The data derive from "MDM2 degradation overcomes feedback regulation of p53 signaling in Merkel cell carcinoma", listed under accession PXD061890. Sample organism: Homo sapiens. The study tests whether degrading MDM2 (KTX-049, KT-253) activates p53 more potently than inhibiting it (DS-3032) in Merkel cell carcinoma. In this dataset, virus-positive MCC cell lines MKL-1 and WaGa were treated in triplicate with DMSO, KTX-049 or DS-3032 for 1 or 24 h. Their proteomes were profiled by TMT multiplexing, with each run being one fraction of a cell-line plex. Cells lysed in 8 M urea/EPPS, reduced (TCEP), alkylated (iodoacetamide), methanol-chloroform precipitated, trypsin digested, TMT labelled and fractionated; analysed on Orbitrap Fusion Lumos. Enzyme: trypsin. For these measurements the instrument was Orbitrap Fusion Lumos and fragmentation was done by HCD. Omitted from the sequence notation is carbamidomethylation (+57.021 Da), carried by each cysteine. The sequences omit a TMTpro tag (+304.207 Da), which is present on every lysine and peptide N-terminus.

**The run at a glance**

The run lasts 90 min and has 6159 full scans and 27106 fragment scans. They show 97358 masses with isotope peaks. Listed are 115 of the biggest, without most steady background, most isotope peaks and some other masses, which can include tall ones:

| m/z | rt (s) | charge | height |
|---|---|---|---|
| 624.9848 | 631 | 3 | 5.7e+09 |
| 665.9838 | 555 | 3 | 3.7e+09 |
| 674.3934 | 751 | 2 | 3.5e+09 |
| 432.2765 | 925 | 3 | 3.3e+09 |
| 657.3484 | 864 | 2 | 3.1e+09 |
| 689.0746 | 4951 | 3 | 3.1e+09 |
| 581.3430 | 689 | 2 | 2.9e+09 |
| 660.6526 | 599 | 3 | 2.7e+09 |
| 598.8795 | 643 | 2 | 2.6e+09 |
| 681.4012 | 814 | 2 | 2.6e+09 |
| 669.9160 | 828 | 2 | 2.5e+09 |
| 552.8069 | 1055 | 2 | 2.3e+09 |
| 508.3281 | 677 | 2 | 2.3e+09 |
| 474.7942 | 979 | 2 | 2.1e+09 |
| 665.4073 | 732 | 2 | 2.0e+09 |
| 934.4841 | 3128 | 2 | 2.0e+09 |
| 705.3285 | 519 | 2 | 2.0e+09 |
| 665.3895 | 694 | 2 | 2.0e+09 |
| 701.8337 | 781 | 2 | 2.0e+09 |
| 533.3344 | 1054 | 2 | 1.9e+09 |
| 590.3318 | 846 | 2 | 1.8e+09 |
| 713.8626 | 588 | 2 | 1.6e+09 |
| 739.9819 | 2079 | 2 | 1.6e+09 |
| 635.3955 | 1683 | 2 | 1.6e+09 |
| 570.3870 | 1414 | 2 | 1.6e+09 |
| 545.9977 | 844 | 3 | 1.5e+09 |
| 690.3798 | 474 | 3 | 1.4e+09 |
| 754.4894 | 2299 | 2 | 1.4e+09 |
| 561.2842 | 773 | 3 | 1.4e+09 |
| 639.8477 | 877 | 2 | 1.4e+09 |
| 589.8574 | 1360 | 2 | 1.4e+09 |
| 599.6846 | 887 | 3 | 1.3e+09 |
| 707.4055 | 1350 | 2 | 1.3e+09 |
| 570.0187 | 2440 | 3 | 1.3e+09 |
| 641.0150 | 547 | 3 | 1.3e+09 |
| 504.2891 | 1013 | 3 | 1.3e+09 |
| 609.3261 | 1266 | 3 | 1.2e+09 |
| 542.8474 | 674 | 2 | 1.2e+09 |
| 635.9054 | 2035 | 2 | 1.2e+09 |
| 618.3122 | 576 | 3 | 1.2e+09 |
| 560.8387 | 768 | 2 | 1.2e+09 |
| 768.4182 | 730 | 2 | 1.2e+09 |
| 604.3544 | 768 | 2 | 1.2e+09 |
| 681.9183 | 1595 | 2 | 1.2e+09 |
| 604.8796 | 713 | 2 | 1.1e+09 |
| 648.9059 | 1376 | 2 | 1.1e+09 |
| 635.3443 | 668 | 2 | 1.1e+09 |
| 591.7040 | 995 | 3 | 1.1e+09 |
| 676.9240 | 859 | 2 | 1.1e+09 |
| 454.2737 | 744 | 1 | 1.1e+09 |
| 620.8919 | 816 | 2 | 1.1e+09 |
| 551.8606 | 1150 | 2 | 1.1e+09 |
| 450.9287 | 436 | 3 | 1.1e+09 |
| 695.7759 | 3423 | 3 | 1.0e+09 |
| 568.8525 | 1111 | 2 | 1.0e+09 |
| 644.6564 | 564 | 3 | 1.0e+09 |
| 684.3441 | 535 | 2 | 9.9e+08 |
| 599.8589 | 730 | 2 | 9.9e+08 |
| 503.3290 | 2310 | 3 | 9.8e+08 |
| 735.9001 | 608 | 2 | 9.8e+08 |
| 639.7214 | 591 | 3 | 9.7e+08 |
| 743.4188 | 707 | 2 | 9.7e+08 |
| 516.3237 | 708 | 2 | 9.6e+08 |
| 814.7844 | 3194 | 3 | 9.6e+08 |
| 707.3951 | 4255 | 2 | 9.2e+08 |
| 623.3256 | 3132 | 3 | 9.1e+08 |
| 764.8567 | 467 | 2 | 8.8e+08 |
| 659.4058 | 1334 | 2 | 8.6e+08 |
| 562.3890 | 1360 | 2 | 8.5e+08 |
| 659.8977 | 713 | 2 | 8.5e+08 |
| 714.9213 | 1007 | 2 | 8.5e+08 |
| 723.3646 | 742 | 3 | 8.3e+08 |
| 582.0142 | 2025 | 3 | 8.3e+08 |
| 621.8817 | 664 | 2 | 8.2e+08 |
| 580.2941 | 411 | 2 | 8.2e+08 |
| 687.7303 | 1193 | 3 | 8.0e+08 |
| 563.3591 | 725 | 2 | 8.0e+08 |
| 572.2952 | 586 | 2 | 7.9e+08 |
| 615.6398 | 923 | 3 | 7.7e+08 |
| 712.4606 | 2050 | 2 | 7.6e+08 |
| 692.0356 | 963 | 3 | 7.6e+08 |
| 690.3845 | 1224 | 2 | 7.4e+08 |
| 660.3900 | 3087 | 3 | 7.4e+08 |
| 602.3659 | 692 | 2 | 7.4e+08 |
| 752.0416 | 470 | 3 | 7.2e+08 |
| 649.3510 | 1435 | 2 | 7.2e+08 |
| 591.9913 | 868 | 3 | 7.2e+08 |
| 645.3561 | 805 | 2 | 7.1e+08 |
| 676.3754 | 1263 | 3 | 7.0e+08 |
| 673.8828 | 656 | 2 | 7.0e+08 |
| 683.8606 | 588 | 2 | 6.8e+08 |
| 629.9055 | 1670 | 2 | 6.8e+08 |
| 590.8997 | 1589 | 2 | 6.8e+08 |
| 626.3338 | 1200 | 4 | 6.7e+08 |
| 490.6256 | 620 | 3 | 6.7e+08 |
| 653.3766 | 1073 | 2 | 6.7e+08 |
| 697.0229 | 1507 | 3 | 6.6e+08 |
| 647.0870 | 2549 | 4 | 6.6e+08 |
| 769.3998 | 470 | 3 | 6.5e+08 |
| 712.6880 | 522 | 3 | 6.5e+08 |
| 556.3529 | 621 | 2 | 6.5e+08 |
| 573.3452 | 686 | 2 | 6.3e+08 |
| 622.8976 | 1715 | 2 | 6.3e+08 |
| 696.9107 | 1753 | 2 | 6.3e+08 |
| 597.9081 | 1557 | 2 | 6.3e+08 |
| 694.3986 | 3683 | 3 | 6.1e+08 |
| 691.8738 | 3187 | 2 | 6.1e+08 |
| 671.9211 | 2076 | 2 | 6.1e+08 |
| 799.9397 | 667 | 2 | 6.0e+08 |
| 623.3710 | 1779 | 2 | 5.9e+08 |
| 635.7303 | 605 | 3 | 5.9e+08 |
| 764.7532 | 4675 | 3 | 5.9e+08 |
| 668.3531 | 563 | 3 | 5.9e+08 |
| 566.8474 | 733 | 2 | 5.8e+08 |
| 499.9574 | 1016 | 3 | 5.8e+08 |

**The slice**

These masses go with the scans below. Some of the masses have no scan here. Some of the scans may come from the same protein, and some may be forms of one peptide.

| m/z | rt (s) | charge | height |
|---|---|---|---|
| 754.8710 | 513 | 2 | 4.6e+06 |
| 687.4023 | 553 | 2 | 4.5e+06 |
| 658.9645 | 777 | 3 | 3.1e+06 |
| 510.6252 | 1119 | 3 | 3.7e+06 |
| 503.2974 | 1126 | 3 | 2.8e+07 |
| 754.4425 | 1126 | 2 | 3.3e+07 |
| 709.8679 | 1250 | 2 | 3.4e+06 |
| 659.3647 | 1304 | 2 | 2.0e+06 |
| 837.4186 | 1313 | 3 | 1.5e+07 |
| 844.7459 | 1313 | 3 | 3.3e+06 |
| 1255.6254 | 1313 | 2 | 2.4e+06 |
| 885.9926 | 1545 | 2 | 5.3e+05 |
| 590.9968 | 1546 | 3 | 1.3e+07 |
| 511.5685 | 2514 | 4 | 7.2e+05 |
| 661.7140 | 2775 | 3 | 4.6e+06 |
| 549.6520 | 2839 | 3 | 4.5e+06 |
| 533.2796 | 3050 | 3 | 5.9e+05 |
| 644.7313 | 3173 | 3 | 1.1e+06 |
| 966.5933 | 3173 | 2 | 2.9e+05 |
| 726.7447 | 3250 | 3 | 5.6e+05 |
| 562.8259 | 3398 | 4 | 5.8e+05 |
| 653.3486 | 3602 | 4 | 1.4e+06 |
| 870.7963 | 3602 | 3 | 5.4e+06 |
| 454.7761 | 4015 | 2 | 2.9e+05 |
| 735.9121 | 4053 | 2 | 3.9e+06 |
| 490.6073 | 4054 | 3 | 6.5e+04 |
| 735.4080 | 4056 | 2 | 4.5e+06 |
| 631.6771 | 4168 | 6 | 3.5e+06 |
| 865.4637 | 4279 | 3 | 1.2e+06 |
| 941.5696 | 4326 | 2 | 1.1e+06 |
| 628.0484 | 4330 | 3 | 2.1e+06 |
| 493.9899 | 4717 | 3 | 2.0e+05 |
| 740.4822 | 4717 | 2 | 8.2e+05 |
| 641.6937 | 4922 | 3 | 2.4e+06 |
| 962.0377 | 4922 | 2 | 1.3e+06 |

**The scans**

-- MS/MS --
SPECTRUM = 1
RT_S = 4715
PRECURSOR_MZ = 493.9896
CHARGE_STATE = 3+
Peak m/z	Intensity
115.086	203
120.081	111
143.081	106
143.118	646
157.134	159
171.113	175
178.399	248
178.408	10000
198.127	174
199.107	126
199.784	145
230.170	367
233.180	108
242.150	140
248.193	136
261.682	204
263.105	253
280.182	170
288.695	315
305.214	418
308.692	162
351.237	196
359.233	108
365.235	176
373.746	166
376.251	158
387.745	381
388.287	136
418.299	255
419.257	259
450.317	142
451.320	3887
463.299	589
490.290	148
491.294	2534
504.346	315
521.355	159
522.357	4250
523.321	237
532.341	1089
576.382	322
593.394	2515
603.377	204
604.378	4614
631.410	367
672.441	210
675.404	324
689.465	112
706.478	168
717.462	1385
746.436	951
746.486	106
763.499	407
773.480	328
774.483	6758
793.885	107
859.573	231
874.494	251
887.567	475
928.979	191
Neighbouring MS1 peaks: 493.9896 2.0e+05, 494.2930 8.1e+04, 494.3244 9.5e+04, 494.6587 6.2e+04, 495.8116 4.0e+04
Call: WLLGLAAK
Chance of being right: 0.99
Could also be: nothing close
Source protein: Zinc finger SWIM domain-containing protein 8 (ZSWIM8, A7E2V4)
Fragment annotation:
int(AA-CO)	115.086
int(AA)	143.081
int(LG-CO)	143.118
int(LG)	171.113
int(GLA)	242.150
y2++	261.682
cleaved tag	305.214
y1	451.320
a1	463.299
b1	491.294
y2-H2O	504.346
y2	522.357
a2	576.382
y3	593.394
b2	604.378
a3	689.465
y4	706.478
b3	717.462
a4	746.486
y5	763.499
b4	774.483
a5	859.573
b5	887.567

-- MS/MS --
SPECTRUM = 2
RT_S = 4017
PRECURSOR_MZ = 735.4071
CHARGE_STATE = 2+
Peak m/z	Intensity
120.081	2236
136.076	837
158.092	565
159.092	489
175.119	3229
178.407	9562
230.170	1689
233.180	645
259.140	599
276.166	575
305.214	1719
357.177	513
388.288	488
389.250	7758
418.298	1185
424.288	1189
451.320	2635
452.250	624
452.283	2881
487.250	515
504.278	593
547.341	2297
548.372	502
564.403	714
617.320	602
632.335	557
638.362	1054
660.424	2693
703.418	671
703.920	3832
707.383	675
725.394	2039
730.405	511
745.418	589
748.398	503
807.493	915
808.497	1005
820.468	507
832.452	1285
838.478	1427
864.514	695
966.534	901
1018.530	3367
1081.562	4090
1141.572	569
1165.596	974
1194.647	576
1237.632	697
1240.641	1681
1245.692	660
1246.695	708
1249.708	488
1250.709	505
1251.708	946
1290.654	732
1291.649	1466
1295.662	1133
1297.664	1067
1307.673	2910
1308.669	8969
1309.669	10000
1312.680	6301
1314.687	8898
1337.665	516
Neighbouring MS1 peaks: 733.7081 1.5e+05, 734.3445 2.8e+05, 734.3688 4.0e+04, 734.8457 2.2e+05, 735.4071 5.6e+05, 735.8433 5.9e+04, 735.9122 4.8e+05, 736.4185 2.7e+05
Call: FWSLQDLTR
Chance of being right: 0.99
Could also be: nothing close
Source protein: Ras-responsive element-binding protein 1 (RREB1, Q92766)
Fragment annotation:
imm F	120.081
y1-NH3	158.092
imm W	159.092
y1	175.119
y2-NH3	259.140
y2	276.166
cleaved tag	305.214
int(LQD)	357.177
y3	389.250
a1	424.288
b1	452.283
y4-NH3	487.250
y4	504.278
y5	632.335
b2	638.362
b3-H2O	707.383
b3	725.394
y6	745.418
b4-H2O	820.468
y7	832.452
b4	838.478
b5	966.534
y8	1018.530
b6	1081.562
b7	1194.647

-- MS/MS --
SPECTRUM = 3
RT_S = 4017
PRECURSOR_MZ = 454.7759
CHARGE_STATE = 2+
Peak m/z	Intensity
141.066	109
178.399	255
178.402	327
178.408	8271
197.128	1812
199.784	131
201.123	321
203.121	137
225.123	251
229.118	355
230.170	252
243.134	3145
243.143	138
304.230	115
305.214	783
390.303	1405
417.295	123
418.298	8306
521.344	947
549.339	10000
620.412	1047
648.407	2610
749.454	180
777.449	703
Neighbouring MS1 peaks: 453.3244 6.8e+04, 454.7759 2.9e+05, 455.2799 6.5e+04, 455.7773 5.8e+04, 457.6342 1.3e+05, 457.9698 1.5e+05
Call: no reliable match

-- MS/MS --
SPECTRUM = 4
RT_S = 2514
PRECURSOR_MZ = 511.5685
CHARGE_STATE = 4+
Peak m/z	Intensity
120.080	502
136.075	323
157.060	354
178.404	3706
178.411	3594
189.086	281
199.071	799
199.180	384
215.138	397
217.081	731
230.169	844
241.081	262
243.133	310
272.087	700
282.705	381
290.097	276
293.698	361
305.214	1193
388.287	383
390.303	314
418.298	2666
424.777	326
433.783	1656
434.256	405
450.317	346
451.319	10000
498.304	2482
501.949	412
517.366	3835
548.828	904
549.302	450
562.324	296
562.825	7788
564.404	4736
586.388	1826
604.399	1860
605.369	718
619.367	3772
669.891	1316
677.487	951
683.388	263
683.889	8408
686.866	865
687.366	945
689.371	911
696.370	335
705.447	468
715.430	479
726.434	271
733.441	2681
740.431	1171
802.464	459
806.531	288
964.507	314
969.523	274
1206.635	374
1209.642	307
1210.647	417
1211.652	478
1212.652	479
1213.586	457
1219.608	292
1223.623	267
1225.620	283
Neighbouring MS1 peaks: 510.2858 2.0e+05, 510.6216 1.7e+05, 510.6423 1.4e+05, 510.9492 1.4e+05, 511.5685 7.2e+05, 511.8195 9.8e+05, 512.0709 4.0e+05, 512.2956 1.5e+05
Call: EKEELELLK
Chance of being right: 0.99
Could also be: nothing close
Source protein: Mitochondrial proton/calcium exchanger protein (LETM1, O95202)
Fragment annotation:
int(EL-CO)	215.138
int(EL)	243.133
y2++	282.705
cleaved tag	305.214
b2-H2O++	424.777
b2++	433.783
b1	434.256
y1	451.319
b3++	498.304
b4++	562.825
y2	564.404
b5++	619.367
y3	677.487
b6++	683.889
b7++	740.431
y4	806.531

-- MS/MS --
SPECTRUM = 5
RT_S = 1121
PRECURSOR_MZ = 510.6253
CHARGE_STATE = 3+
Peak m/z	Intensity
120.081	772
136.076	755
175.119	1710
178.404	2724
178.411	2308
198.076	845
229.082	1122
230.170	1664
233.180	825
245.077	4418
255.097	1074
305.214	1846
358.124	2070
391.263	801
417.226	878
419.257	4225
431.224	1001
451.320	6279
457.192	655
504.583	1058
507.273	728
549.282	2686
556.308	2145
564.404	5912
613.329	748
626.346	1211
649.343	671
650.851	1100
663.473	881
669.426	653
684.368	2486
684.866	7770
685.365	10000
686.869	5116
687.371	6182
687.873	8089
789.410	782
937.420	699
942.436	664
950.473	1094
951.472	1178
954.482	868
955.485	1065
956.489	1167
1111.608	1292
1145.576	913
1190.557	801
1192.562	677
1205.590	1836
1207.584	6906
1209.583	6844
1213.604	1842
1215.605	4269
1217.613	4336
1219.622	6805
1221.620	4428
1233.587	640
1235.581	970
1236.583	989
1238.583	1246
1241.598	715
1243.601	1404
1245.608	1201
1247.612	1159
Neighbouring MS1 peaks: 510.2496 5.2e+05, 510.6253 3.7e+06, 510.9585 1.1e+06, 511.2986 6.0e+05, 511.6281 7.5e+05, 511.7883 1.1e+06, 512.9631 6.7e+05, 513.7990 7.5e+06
Call: no confident match

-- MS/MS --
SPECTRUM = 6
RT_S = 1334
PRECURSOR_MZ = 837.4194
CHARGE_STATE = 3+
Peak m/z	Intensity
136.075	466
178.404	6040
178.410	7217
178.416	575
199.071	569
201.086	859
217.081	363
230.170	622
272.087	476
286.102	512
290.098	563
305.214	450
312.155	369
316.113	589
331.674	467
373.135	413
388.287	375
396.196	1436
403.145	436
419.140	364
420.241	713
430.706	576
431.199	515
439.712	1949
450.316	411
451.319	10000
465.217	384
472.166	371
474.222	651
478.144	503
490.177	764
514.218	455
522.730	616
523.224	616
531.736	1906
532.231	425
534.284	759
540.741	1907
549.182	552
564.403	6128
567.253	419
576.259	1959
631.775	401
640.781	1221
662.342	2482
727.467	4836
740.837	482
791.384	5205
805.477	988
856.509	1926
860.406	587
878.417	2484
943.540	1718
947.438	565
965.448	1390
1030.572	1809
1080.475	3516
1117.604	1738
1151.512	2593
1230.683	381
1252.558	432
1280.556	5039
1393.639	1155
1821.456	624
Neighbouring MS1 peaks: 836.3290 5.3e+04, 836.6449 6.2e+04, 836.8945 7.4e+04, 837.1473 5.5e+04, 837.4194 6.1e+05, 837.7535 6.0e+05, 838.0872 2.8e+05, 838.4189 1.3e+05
Call: DNQESSDAELSSSEYIK
Chance of being right: 0.99
Could also be: nothing close
Source protein: Chromosome alignment-maintaining phosphoprotein 1 (CHAMP1, Q96JM3)
Fragment annotation:
imm Y	136.075
int(ES-H2O)	199.071
int(AE)	201.086
int(ES)	217.081
int(SSD-H2O)	272.087
int(SSD)	290.098
cleaved tag	305.214
int(DAE)	316.113
int(SDAE)	403.145
int(ESSD)	419.140
b1	420.241
y1	451.319
b2	534.284
y2	564.403
b3	662.342
y3	727.467
b4	791.384
y4	856.509
b5-H2O	860.406
b5	878.417
y5	943.540
b6-H2O	947.438
b6	965.448
y6	1030.572
b7	1080.475
y7	1117.604
b8	1151.512
y8	1230.683
a9	1252.558
b9	1280.556
b10	1393.639

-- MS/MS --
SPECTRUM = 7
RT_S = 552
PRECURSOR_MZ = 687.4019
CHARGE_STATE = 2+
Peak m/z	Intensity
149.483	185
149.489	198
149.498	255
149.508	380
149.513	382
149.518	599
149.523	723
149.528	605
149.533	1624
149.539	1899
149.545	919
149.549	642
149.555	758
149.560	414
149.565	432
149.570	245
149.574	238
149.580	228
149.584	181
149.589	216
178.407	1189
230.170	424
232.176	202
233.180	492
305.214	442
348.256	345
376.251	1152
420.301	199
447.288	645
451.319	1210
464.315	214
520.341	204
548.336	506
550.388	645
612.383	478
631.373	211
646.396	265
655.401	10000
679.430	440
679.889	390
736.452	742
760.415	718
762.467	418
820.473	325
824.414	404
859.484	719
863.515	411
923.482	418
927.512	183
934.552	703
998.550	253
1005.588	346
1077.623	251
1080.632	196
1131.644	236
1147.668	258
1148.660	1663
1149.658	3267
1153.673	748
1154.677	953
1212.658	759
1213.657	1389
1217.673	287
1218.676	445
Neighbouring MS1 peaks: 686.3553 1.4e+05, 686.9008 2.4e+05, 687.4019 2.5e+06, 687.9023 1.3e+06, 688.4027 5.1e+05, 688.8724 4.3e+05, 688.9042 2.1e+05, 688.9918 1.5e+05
Call: AATM[Oxidation]EVK
Chance of being right: 0.90
Could also be: nothing close
Source protein: Epiplakin (EPPK1, P58107)
Fragment annotation:
cleaved tag	305.214
a1	348.256
b1	376.251
b2	447.288
y1	451.319
a3	520.341
b3	548.336
y2	550.388
b4-CH4SO	631.373
precursor-CH4SO++	655.401
y3	679.430
b5-CH4SO	760.415
y4-CH4SO	762.467
b5	824.414
b6-CH4SO	859.484
y5-CH4SO	863.515
b6	923.482
y5	927.512
y6-CH4SO	934.552
y6	998.550

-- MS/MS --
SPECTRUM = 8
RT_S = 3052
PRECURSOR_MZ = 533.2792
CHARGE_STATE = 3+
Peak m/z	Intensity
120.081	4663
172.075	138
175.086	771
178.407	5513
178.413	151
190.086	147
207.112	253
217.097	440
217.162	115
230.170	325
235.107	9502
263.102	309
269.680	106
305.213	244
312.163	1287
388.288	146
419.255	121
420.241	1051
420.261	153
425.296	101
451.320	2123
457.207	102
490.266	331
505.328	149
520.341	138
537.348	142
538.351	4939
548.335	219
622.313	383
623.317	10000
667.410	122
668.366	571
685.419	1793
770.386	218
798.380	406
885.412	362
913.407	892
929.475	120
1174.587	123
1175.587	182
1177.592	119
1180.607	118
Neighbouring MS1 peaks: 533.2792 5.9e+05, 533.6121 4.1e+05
Call: no reliable match

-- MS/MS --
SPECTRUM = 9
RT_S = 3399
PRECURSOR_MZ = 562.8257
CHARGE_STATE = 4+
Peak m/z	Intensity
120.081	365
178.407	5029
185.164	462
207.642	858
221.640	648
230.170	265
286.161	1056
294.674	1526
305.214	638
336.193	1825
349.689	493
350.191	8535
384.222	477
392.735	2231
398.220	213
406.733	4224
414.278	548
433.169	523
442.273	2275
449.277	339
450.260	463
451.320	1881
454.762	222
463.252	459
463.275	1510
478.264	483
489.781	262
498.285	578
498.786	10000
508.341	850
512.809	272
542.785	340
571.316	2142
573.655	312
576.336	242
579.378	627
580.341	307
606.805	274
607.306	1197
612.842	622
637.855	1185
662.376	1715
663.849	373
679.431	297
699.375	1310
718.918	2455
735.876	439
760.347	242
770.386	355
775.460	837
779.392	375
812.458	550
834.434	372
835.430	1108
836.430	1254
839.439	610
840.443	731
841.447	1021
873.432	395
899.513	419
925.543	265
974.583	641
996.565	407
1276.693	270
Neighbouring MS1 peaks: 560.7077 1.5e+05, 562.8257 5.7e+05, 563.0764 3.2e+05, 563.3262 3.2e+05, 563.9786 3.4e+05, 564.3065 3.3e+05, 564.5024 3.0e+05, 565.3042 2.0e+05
Call: no peptide assigned

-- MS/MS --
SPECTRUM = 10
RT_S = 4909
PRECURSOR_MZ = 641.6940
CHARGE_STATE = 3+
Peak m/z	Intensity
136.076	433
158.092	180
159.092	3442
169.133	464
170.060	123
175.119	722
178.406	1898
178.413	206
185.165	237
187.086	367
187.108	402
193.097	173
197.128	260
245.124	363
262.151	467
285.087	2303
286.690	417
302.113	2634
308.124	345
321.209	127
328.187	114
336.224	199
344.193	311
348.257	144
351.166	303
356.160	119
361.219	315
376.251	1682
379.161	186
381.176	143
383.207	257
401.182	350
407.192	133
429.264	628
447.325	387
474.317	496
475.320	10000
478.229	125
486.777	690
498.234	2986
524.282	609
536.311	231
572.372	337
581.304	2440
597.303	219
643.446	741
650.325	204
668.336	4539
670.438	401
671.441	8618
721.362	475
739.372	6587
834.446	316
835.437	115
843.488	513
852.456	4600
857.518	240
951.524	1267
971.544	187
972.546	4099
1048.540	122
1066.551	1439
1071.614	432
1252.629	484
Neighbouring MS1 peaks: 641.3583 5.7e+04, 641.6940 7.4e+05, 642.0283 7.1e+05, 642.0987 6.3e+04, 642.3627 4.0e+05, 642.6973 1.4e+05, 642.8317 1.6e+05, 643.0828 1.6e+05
Call: AVPVWDVLASGYVSR
Chance of being right: 0.99
Could also be: nothing close
Source protein: Epiplakin (EPPK1, P58107)
Fragment annotation:
imm Y	136.076
y1-NH3	158.092
imm W	159.092
int(VP-CO)	169.133
y1	175.119
int(VS)	187.108
int(VP)	197.128
y2-NH3	245.124
y2	262.151
int(WD)	302.113
int(SGY)	308.124
int(DVL)	328.187
y3-NH3	344.193
a1	348.257
y3	361.219
b1	376.251
int(ASGY)	379.161
int(PVW)	383.207
int(VWD)	401.182
int(SGYV)	407.192
a2	447.325
b2	475.320
int(PVWD)	498.234
y4	524.282
b3	572.372
y5	581.304
int(PVWDV)	597.303
a4	643.446
y6-H2O	650.325
y6	668.336
b4	671.441
y7-H2O	721.362
y7	739.372
y8-H2O	834.446
y8-NH3	835.437
y8	852.456
b5	857.518
y9	951.524
b6	972.546
y10-H2O	1048.540
y10	1066.551
b7	1071.614
y11	1252.629

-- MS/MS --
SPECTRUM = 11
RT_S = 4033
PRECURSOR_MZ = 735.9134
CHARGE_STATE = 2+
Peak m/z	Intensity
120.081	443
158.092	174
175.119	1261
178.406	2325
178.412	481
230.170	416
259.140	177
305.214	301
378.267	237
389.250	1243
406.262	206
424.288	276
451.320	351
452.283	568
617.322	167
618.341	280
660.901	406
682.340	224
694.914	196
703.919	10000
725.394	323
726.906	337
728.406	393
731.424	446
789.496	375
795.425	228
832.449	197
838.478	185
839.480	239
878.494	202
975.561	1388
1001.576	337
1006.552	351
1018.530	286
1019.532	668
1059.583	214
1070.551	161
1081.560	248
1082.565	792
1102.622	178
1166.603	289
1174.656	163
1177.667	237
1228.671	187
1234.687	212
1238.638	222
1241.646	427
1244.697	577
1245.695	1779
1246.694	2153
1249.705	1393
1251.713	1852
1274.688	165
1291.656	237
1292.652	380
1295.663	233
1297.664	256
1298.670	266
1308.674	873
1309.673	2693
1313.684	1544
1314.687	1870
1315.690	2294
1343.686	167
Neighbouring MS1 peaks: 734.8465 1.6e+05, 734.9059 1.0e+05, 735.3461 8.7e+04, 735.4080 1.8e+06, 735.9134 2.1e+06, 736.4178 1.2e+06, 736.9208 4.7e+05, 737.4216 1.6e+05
Call: FWSLQDLTR selected as M+1
Chance of being right: 0.75
Could also be: nothing close
Source protein: Ras-responsive element-binding protein 1 (RREB1, Q92766), if the peptide is right
Fragment annotation:
imm F	120.081
y1-NH3	158.092
y1	175.119
y2-NH3	259.140
cleaved tag	305.214
y3	389.250
a1	424.288
b1	452.283
b3	725.394
y7	832.449
b4	838.478
b4 isotope	839.480
y8	1018.530
y8 isotope	1019.532
b6	1081.560
b6 isotope	1082.565

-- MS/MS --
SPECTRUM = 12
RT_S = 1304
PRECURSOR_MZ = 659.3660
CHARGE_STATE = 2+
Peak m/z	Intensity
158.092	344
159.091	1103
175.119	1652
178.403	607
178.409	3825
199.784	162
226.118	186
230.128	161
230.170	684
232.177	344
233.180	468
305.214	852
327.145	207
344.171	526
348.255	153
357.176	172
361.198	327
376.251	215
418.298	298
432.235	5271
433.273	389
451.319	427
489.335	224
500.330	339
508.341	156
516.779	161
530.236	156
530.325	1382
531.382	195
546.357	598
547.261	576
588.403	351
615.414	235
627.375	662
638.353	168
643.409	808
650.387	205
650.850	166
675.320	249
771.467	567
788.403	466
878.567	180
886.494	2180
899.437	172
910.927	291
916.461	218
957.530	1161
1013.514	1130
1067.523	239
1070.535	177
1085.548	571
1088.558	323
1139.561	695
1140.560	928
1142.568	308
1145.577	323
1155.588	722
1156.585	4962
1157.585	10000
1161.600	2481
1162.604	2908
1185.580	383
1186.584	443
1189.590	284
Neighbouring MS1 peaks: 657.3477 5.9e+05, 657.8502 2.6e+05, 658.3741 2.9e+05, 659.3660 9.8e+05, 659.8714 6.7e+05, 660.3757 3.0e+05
Call: PQLQDAWR
Chance of being right: 0.99
Could also be: nothing close
Source protein: Epiplakin (EPPK1, P58107)
Fragment annotation:
y1-NH3	158.092
imm W	159.091
y1	175.119
cleaved tag	305.214
y2-NH3	344.171
int(LQD)	357.176
y2	361.198
y3	432.235
y4-NH3	530.236
b2	530.325
y4	547.261
a3	615.414
b3	643.409
precursor-NH3++	650.850
y5	675.320
b4	771.467
y6	788.403
b5	886.494
y7-NH3	899.437
y7	916.461
b6	957.530

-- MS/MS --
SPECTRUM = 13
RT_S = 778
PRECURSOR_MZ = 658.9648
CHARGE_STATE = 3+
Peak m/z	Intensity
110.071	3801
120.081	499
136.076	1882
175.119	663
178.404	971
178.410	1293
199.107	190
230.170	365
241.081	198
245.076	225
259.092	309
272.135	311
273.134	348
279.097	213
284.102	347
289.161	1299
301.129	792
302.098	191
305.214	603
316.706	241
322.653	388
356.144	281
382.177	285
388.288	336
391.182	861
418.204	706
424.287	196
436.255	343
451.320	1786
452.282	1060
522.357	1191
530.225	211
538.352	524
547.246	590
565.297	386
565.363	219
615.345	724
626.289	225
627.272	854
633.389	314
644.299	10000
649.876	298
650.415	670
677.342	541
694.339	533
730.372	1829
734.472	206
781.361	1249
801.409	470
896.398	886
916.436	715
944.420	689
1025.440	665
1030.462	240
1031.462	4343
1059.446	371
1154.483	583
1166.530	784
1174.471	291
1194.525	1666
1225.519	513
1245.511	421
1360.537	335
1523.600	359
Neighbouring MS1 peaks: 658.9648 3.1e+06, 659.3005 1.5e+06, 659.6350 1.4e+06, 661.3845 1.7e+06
Call: FYDADDYHPEENR
Chance of being right: 0.99
Could also be: nothing close
Source protein: Probable gluconokinase (IDNK, Q5T6J7)
Fragment annotation:
imm H	110.071
imm F	120.081
imm Y	136.076
y1	175.119
int(EE-H2O)	241.081
int(EE)	259.092
y2-NH3	272.135
int(YH-CO)	273.134
int(YD)	279.097
y2	289.161
int(YH)	301.129
int(DAD)	302.098
cleaved tag	305.214
y5++	322.653
int(PEE)	356.144
y6-H2O++	382.177
y6++	391.182
y3	418.204
a1	424.287
b1	452.282
y8++	530.225
y4	547.246
b2	615.345
y5-H2O	626.289
y5-NH3	627.272
y5	644.299
b3	730.372
y6	781.361
b4	801.409
b5	916.436
y7	944.420
b6	1031.462
y8	1059.446
a7	1166.530
y9	1174.471
b7	1194.525
y10	1245.511
y11	1360.537
y12	1523.600

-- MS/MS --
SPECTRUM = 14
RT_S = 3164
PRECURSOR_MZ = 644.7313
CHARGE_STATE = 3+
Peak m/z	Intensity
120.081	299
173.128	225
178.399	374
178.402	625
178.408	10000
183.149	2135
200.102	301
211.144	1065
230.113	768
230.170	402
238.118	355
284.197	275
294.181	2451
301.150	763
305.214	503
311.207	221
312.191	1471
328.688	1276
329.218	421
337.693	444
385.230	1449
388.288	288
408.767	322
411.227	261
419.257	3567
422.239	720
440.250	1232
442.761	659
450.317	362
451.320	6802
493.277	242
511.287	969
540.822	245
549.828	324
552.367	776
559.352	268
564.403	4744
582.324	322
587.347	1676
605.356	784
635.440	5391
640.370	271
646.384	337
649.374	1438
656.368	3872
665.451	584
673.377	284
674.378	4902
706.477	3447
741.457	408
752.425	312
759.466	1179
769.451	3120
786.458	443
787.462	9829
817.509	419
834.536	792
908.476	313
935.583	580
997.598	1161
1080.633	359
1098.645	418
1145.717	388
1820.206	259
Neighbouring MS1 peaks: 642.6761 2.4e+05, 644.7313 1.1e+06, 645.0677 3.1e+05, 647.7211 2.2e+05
Call: NPASLPLTQAALK
Chance of being right: 0.99
Could also be: nothing close
Source protein: Treacle protein (TCOF1, Q13428)
Fragment annotation:
int(LP-CO)	183.149
int(QA)	200.102
int(LP)	211.144
int(TQ)	230.113
int(PLT-H2O)	294.181
int(TQA)	301.150
cleaved tag	305.214
int(PLT)	312.191
b1	419.257
int(PLTQ)	440.250
y1	451.320
int(PLTQA)	511.287
a3	559.352
y2	564.403
int(PLTQAA)	582.324
b3	587.347
y3	635.440
a4	646.384
b4-H2O	656.368
b4	674.378
y4	706.477
a5	759.466
b5-H2O	769.451
b5	787.462
y5-NH3	817.509
y5	834.536
y6	935.583
b7	997.598
b8-H2O	1080.633
b8	1098.645
y8	1145.717

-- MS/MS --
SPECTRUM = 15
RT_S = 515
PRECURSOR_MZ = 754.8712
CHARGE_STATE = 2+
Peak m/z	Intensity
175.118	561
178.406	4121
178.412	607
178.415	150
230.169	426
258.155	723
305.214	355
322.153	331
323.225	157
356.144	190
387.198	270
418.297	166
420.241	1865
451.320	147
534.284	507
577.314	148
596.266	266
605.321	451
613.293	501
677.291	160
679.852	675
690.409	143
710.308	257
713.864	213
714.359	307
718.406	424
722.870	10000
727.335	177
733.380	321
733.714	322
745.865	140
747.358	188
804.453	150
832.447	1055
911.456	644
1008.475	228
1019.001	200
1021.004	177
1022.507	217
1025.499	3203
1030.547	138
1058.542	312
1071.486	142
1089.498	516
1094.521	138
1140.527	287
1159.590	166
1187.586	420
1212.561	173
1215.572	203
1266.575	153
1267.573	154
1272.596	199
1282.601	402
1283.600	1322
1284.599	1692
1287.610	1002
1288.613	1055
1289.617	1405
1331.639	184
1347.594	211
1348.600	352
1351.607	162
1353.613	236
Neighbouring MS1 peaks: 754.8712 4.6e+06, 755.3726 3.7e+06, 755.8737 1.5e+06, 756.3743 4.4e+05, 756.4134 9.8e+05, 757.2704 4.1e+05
Call: N[Deamidated]NALNPEEM[Oxidation]R
Chance of being right: 0.99
Could also be: nothing close
Source protein: Importin subunit alpha-7 (KPNA6, O60684)
Fragment annotation:
y1	175.118
y2-CH4SO	258.155
cleaved tag	305.214
y2	322.153
y3-CH4SO	387.198
b1	420.241
b2	534.284
b3	605.321
y5-CH4SO	613.293
y5	677.291
a4	690.409
b4	718.406
precursor-CH4SO++	722.870
y6-CH4SO	727.335
precursor-H2O++	745.865
a5	804.453
b5	832.447
y8-CH4SO	911.456
y9-CH4SO	1025.499
a7	1030.547
b7	1058.542
y9-H2O	1071.486
y9	1089.498
a8	1159.590
b8	1187.586

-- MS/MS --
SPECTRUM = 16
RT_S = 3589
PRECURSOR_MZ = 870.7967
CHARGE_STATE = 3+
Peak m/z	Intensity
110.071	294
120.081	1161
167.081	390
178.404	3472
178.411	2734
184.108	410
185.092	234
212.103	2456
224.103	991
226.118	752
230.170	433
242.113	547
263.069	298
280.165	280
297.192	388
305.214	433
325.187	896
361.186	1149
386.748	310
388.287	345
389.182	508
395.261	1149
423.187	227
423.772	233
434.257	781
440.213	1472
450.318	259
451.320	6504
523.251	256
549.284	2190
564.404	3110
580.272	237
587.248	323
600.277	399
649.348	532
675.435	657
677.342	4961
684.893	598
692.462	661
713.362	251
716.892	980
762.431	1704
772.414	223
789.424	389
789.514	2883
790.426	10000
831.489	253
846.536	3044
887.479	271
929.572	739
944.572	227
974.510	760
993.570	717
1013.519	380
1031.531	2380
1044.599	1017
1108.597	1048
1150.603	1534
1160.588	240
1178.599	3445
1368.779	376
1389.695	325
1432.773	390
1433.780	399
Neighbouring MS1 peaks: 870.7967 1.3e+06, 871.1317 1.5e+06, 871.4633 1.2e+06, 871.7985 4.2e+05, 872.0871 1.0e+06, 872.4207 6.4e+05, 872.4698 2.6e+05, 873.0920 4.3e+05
Call: EDQLPSGFPNIDM[Oxidation]GPQLK
Chance of being right: 0.99
Could also be: nothing close
Source protein: Receptor-type tyrosine-protein phosphatase S (PTPRS, Q13332)
Fragment annotation:
imm F	120.081
int(PS-H2O)	167.081
int(PN-CO)	184.108
int(PS)	185.092
int(PN)	212.103
int(PSG-H2O)	224.103
int(PQ)	226.118
int(PSG)	242.113
int(DM[Oxidation])	263.069
cleaved tag	305.214
int(PNI)	325.187
y4-NH3++	386.748
int(PSGF)	389.182
y4++	395.261
y5++	423.772
b1	434.257
int(PNID)	440.213
y1	451.320
b2	549.284
y2	564.404
int(PNIDM[Oxidation])	587.248
int(PSGFPN)	600.277
a3	649.348
y3-NH3	675.435
b3	677.342
y10-CH4SO++	684.893
y3	692.462
y10++	716.892
a4	762.431
b4-H2O	772.414
y4	789.514
b4	790.426
y5	846.536
b5	887.479
y6-CH4SO	929.572
b6	974.510
y6	993.570
b7-H2O	1013.519
b7	1031.531
y7-CH4SO	1044.599
y7	1108.597
a8	1150.603
b8-H2O	1160.588
b8	1178.599
y10-CH4SO	1368.779
b10	1389.695
y10	1432.773
y10 isotope	1433.780

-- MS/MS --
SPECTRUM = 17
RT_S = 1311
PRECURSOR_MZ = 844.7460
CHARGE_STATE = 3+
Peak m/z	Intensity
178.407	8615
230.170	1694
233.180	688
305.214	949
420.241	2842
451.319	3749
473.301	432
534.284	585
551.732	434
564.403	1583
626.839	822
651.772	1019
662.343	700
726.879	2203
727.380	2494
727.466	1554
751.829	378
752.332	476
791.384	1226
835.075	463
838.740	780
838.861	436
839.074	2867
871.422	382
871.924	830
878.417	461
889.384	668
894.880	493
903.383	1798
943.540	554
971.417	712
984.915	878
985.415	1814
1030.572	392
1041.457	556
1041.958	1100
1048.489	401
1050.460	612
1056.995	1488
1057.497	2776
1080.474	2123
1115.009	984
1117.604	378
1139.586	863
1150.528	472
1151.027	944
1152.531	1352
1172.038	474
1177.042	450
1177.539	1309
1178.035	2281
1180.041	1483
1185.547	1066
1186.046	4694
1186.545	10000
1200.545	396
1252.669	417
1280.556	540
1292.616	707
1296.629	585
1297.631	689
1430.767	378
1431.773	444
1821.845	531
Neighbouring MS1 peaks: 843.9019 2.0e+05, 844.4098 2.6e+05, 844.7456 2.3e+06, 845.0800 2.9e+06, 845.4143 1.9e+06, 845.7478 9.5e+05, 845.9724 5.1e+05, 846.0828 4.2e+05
Call: no reliable match

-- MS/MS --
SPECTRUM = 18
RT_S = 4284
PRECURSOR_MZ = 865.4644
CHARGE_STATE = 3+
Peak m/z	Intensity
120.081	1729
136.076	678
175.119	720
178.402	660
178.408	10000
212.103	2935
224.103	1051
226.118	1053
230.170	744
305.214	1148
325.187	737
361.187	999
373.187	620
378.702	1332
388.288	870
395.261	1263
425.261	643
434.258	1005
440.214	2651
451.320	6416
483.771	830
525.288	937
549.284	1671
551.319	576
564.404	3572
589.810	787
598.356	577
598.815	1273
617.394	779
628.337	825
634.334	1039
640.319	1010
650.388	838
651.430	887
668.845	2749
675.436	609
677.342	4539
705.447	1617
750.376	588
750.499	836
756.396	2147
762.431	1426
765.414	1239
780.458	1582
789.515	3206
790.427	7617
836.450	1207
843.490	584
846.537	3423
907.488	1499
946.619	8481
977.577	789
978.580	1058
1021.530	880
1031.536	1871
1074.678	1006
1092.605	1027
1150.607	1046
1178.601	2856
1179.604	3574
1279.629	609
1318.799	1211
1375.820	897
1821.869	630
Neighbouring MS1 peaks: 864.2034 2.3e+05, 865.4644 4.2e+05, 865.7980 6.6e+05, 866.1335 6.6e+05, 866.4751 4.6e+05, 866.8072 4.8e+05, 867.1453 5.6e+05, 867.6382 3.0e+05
Compared with scan 16, the neutral mass is about 16.00 Da lighter. The peaks in common include that scan's b4, b7, b8, y1, y2, y4, y4++ and y5. Moved by the same mass: scan 16's y6 to 977.577, y7 to 1092.605.
Call: EDQLPSGFPNIDMGPQLK
Chance of being right: 0.99
Could also be: nothing close
Source protein: Receptor-type tyrosine-protein phosphatase S (PTPRS, Q13332)
Fragment annotation:
imm F	120.081
cleaved tag	305.214
int(PNI)	325.187
y4++	395.261
b1	434.258
int(PNID)	440.214
y1	451.320
b2	549.284
y2	564.404
y3-NH3	675.436
b3	677.342
a4	762.431
y4	789.515
b4	790.427
y5	846.537
y6	977.577
b7	1031.536
y7	1092.605
a8	1150.607
b8	1178.601
b8 isotope	1179.604

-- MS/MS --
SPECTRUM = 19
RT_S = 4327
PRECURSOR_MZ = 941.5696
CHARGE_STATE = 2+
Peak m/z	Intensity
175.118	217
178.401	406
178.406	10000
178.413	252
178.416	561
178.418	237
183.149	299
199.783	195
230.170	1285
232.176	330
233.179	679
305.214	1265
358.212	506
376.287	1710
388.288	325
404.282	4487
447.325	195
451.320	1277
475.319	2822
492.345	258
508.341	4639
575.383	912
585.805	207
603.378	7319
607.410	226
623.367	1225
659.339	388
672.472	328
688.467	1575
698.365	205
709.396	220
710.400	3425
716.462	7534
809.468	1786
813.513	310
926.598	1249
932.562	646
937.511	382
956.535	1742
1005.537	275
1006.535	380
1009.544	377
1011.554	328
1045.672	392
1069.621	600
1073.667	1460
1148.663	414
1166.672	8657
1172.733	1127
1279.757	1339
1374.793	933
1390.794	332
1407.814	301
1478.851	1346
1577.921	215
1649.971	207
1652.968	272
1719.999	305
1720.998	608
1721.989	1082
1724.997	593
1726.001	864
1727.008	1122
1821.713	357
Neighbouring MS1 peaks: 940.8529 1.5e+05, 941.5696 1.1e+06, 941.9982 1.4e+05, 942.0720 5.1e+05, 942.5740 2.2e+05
Call: VAQLPLFVSDGK
Chance of being right: 0.99
Could also be: nothing close
Source protein: Neuronal pentraxin-2 (NPTX2, P47972)
Fragment annotation:
cleaved tag	305.214
int(PLF)	358.212
a1	376.287
b1	404.282
a2	447.325
y1	451.320
b2	475.319
y2	508.341
a3	575.383
b3	603.378
y3	623.367
int(PLFVSD)	659.339
a4	688.467
y4	710.400
b4	716.462
y5	809.468
b5	813.513
b6	926.598
precursor-H2O++	932.562
y6	956.535
a7	1045.672
y7	1069.621
b7	1073.667
y8-H2O	1148.663
y8	1166.672
b8	1172.733
y9	1279.757
b10	1374.793
y10-NH3	1390.794
y10	1407.814
y11	1478.851

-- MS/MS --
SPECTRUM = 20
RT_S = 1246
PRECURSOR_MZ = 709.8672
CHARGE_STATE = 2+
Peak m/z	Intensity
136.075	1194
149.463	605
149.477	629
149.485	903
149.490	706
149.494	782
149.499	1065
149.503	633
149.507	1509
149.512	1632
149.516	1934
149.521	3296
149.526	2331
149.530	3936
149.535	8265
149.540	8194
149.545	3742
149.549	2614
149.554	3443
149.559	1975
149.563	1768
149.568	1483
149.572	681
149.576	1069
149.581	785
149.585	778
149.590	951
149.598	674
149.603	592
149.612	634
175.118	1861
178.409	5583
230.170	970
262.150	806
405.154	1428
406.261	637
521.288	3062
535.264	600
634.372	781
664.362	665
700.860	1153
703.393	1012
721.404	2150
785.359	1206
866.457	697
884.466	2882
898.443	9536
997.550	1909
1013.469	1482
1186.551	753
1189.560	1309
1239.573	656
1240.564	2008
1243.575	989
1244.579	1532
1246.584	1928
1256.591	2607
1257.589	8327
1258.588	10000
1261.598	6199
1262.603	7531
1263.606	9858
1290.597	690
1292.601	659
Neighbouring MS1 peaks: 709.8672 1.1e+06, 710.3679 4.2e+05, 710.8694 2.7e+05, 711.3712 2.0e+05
Call: TDLSYLCSR
Chance of being right: 0.99
Could also be: nothing close
Source protein: Phosphorylase b kinase regulatory subunit alpha, skeletal muscle isoform (PHKA1, P46020)
Fragment annotation:
imm Y	136.075
y1	175.118
y2	262.150
y3-NH3	405.154
b1	406.261
b2	521.288
y4	535.264
b3	634.372
precursor-H2O++	700.860
b4-H2O	703.393
b4	721.404
y6	785.359
b5-H2O	866.457
b5	884.466
y7	898.443
b6	997.550
y8	1013.469

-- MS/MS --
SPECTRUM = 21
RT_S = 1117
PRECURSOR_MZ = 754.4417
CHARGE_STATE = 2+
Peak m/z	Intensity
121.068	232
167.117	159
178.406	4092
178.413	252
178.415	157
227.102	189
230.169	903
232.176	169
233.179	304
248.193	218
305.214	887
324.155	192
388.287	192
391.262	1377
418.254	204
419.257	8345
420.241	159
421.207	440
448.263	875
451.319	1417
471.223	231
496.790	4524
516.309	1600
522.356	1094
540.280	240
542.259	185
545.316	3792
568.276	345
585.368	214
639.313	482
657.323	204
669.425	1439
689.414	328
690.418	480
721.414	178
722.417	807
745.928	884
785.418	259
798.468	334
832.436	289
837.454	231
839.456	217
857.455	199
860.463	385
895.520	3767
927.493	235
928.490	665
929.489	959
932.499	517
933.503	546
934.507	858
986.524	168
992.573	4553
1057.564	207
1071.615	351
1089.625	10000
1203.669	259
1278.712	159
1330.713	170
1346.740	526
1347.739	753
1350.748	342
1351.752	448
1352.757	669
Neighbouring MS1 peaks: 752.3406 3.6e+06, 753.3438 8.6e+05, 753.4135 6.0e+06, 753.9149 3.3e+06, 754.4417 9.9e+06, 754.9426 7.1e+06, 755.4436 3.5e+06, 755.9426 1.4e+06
Call: NPPPEFAK
Chance of being right: 0.99
Could also be: nothing close
Source protein: Importin subunit alpha-7 (KPNA6, O60684)
Fragment annotation:
int(PE)	227.102
cleaved tag	305.214
int(PPE)	324.155
a1	391.262
b1	419.257
int(PPPE)	421.207
y5++	448.263
y1	451.319
int(PPEF)	471.223
y6++	496.790
b2	516.309
y2	522.356
int(PPEFA)	542.259
y7++	545.316
int(PPPEF)	568.276
a3	585.368
int(PPPEFA)	639.313
y3	669.425
precursor-NH3++	745.928
y4	798.468
b5	839.456
y5	895.520
b6	986.524
y6	992.573
b7	1057.564
y7-H2O	1071.615
y7	1089.625

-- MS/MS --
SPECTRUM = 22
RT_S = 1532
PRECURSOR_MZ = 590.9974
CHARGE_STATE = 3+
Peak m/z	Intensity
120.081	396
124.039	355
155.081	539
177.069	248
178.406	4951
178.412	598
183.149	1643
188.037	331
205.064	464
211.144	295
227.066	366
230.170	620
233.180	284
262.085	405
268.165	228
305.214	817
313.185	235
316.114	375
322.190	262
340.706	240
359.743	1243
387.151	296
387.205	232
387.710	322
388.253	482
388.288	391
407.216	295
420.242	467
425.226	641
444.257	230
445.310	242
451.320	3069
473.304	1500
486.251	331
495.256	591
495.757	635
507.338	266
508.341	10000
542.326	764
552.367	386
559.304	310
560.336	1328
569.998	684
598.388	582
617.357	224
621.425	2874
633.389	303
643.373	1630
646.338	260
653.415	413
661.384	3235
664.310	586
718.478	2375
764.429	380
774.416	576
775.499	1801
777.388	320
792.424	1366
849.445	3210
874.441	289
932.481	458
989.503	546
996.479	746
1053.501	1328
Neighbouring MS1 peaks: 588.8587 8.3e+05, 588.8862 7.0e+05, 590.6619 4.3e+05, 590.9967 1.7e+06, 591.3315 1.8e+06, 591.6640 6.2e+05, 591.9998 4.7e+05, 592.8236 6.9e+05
Call: PASTMGM[Oxidation]GPLGK
Chance of being right: 0.99
Could also be: nothing close
Source protein: Treacle protein (TCOF1, Q13428)
Fragment annotation:
int(GP)	155.081
int(GM[Oxidation]-CO)	177.069
int(PL-CO)	183.149
int(GM[Oxidation])	205.064
int(PL)	211.144
int(GM[Oxidation]G)	262.085
int(GPL)	268.165
cleaved tag	305.214
y4++	359.743
y5++	388.253
a2	445.310
y1	451.320
b2	473.304
y2	508.341
b3-H2O	542.326
b3	560.336
y3	621.425
a4	633.389
b4-H2O	643.373
b4	661.384
y4	718.478
a5	764.429
b5-H2O	774.416
y5	775.499
b5	792.424
b6	849.445
b7-CH4SO	932.481
b8-CH4SO	989.503
b7	996.479
b8	1053.501

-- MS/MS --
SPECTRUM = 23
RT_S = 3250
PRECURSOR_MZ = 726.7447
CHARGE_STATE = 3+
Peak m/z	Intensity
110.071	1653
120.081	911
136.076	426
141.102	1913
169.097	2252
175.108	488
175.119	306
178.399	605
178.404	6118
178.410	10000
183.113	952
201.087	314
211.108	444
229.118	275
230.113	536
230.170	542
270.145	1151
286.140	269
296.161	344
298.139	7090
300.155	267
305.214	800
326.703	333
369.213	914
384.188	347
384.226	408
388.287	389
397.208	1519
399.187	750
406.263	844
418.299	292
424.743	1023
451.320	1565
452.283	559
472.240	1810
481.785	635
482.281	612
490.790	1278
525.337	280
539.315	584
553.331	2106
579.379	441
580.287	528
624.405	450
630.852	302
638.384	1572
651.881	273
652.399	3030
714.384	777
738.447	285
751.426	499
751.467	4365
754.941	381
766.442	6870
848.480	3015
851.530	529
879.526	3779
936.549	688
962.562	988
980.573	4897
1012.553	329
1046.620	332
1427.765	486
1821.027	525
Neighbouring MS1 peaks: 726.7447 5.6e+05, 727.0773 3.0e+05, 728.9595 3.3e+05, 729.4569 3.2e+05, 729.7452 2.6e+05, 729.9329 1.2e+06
Call: FSVLPPTFHPGDQK
Chance of being right: 0.99
Could also be: nothing close
Source protein: Receptor-type tyrosine-protein phosphatase S (PTPRS, Q13332)
Fragment annotation:
imm H	110.071
imm F	120.081
cleaved tag	305.214
y5++	424.743
y1	451.320
b1	452.283
b2	539.315
y2	579.379
b3	638.384
y10++	714.384
y4	751.426
b4	751.467
y5	848.480
b7	1046.620
y10	1427.765

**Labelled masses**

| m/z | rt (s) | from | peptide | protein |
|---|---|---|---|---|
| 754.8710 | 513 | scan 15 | N[Deamidated]NALNPEEM[Oxidation]R | KPNA6 |
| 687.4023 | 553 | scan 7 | AATM[Oxidation]EVK | EPPK1 |
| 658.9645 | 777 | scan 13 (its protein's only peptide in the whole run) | FYDADDYHPEENR | IDNK (rests on one peptide) |
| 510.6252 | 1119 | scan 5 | unknown | - |
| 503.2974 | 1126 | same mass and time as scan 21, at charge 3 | NPPPEFAK | KPNA6 |
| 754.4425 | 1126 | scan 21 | NPPPEFAK | KPNA6 |
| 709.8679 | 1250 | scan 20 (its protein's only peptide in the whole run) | TDLSYLCSR | PHKA1 (rests on one peptide) |
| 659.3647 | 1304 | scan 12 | PQLQDAWR | EPPK1 |
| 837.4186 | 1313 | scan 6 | DNQESSDAELSSSEYIK | CHAMP1 |
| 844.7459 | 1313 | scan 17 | unknown | - |
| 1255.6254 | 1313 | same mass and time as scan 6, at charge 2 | DNQESSDAELSSSEYIK | CHAMP1 |
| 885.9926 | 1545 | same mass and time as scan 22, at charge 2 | PASTMGM[Oxidation]GPLGK | TCOF1 |
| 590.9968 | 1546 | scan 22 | PASTMGM[Oxidation]GPLGK | TCOF1 |
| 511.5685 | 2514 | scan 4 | EKEELELLK | LETM1 |
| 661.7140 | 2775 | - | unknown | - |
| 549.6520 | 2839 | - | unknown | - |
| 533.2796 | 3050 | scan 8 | unknown | - |
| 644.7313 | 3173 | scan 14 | NPASLPLTQAALK | TCOF1 |
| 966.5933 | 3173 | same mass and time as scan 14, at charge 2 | NPASLPLTQAALK | TCOF1 |
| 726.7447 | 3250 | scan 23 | FSVLPPTFHPGDQK | PTPRS |
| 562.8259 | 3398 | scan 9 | unknown | - |
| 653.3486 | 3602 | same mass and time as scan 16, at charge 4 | EDQLPSGFPNIDM[Oxidation]GPQLK | PTPRS |
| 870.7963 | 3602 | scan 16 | EDQLPSGFPNIDM[Oxidation]GPQLK | PTPRS |
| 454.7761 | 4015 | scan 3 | unknown | - |
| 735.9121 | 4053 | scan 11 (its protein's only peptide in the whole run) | FWSLQDLTR selected as M+1 (uncertain) | RREB1, if the peptide is right (rests on one peptide) |
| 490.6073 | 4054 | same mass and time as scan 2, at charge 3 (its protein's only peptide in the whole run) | FWSLQDLTR | RREB1 (rests on one peptide) |
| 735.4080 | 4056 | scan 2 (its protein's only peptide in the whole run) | FWSLQDLTR | RREB1 (rests on one peptide) |
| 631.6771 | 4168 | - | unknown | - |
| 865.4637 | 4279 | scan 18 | EDQLPSGFPNIDMGPQLK | PTPRS |
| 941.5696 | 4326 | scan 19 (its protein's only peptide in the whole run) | VAQLPLFVSDGK | NPTX2 (rests on one peptide) |
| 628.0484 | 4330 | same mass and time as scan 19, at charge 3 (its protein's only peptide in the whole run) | VAQLPLFVSDGK | NPTX2 (rests on one peptide) |
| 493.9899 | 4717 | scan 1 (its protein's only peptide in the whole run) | WLLGLAAK | ZSWIM8 (rests on one peptide) |
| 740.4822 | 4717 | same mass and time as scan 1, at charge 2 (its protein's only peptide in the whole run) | WLLGLAAK | ZSWIM8 (rests on one peptide) |
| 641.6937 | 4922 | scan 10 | AVPVWDVLASGYVSR | EPPK1 |
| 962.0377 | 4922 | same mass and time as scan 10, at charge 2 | AVPVWDVLASGYVSR | EPPK1 |

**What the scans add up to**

- Scans 7, 10 and 12: 3 peptides of Epiplakin (EPPK1, P58107). These scans cover residues 2519-2525, 2533-2547 and 2586-2593 of its 5088 residues.
- Scans 14 and 22: 2 peptides of Treacle protein (TCOF1, Q13428). These scans cover residues 508-519 and 1066-1078 of its 1488 residues.
- Scans 15 and 21: 2 peptides of Importin subunit alpha-7 (KPNA6, O60684). These scans cover residues 19-28 and 242-249 of its 536 residues.
- Scans 16, 18 and 23: 2 peptides of Receptor-type tyrosine-protein phosphatase S (PTPRS, Q13332). These scans cover residues 127-144 and 1213-1226 of its 1948 residues.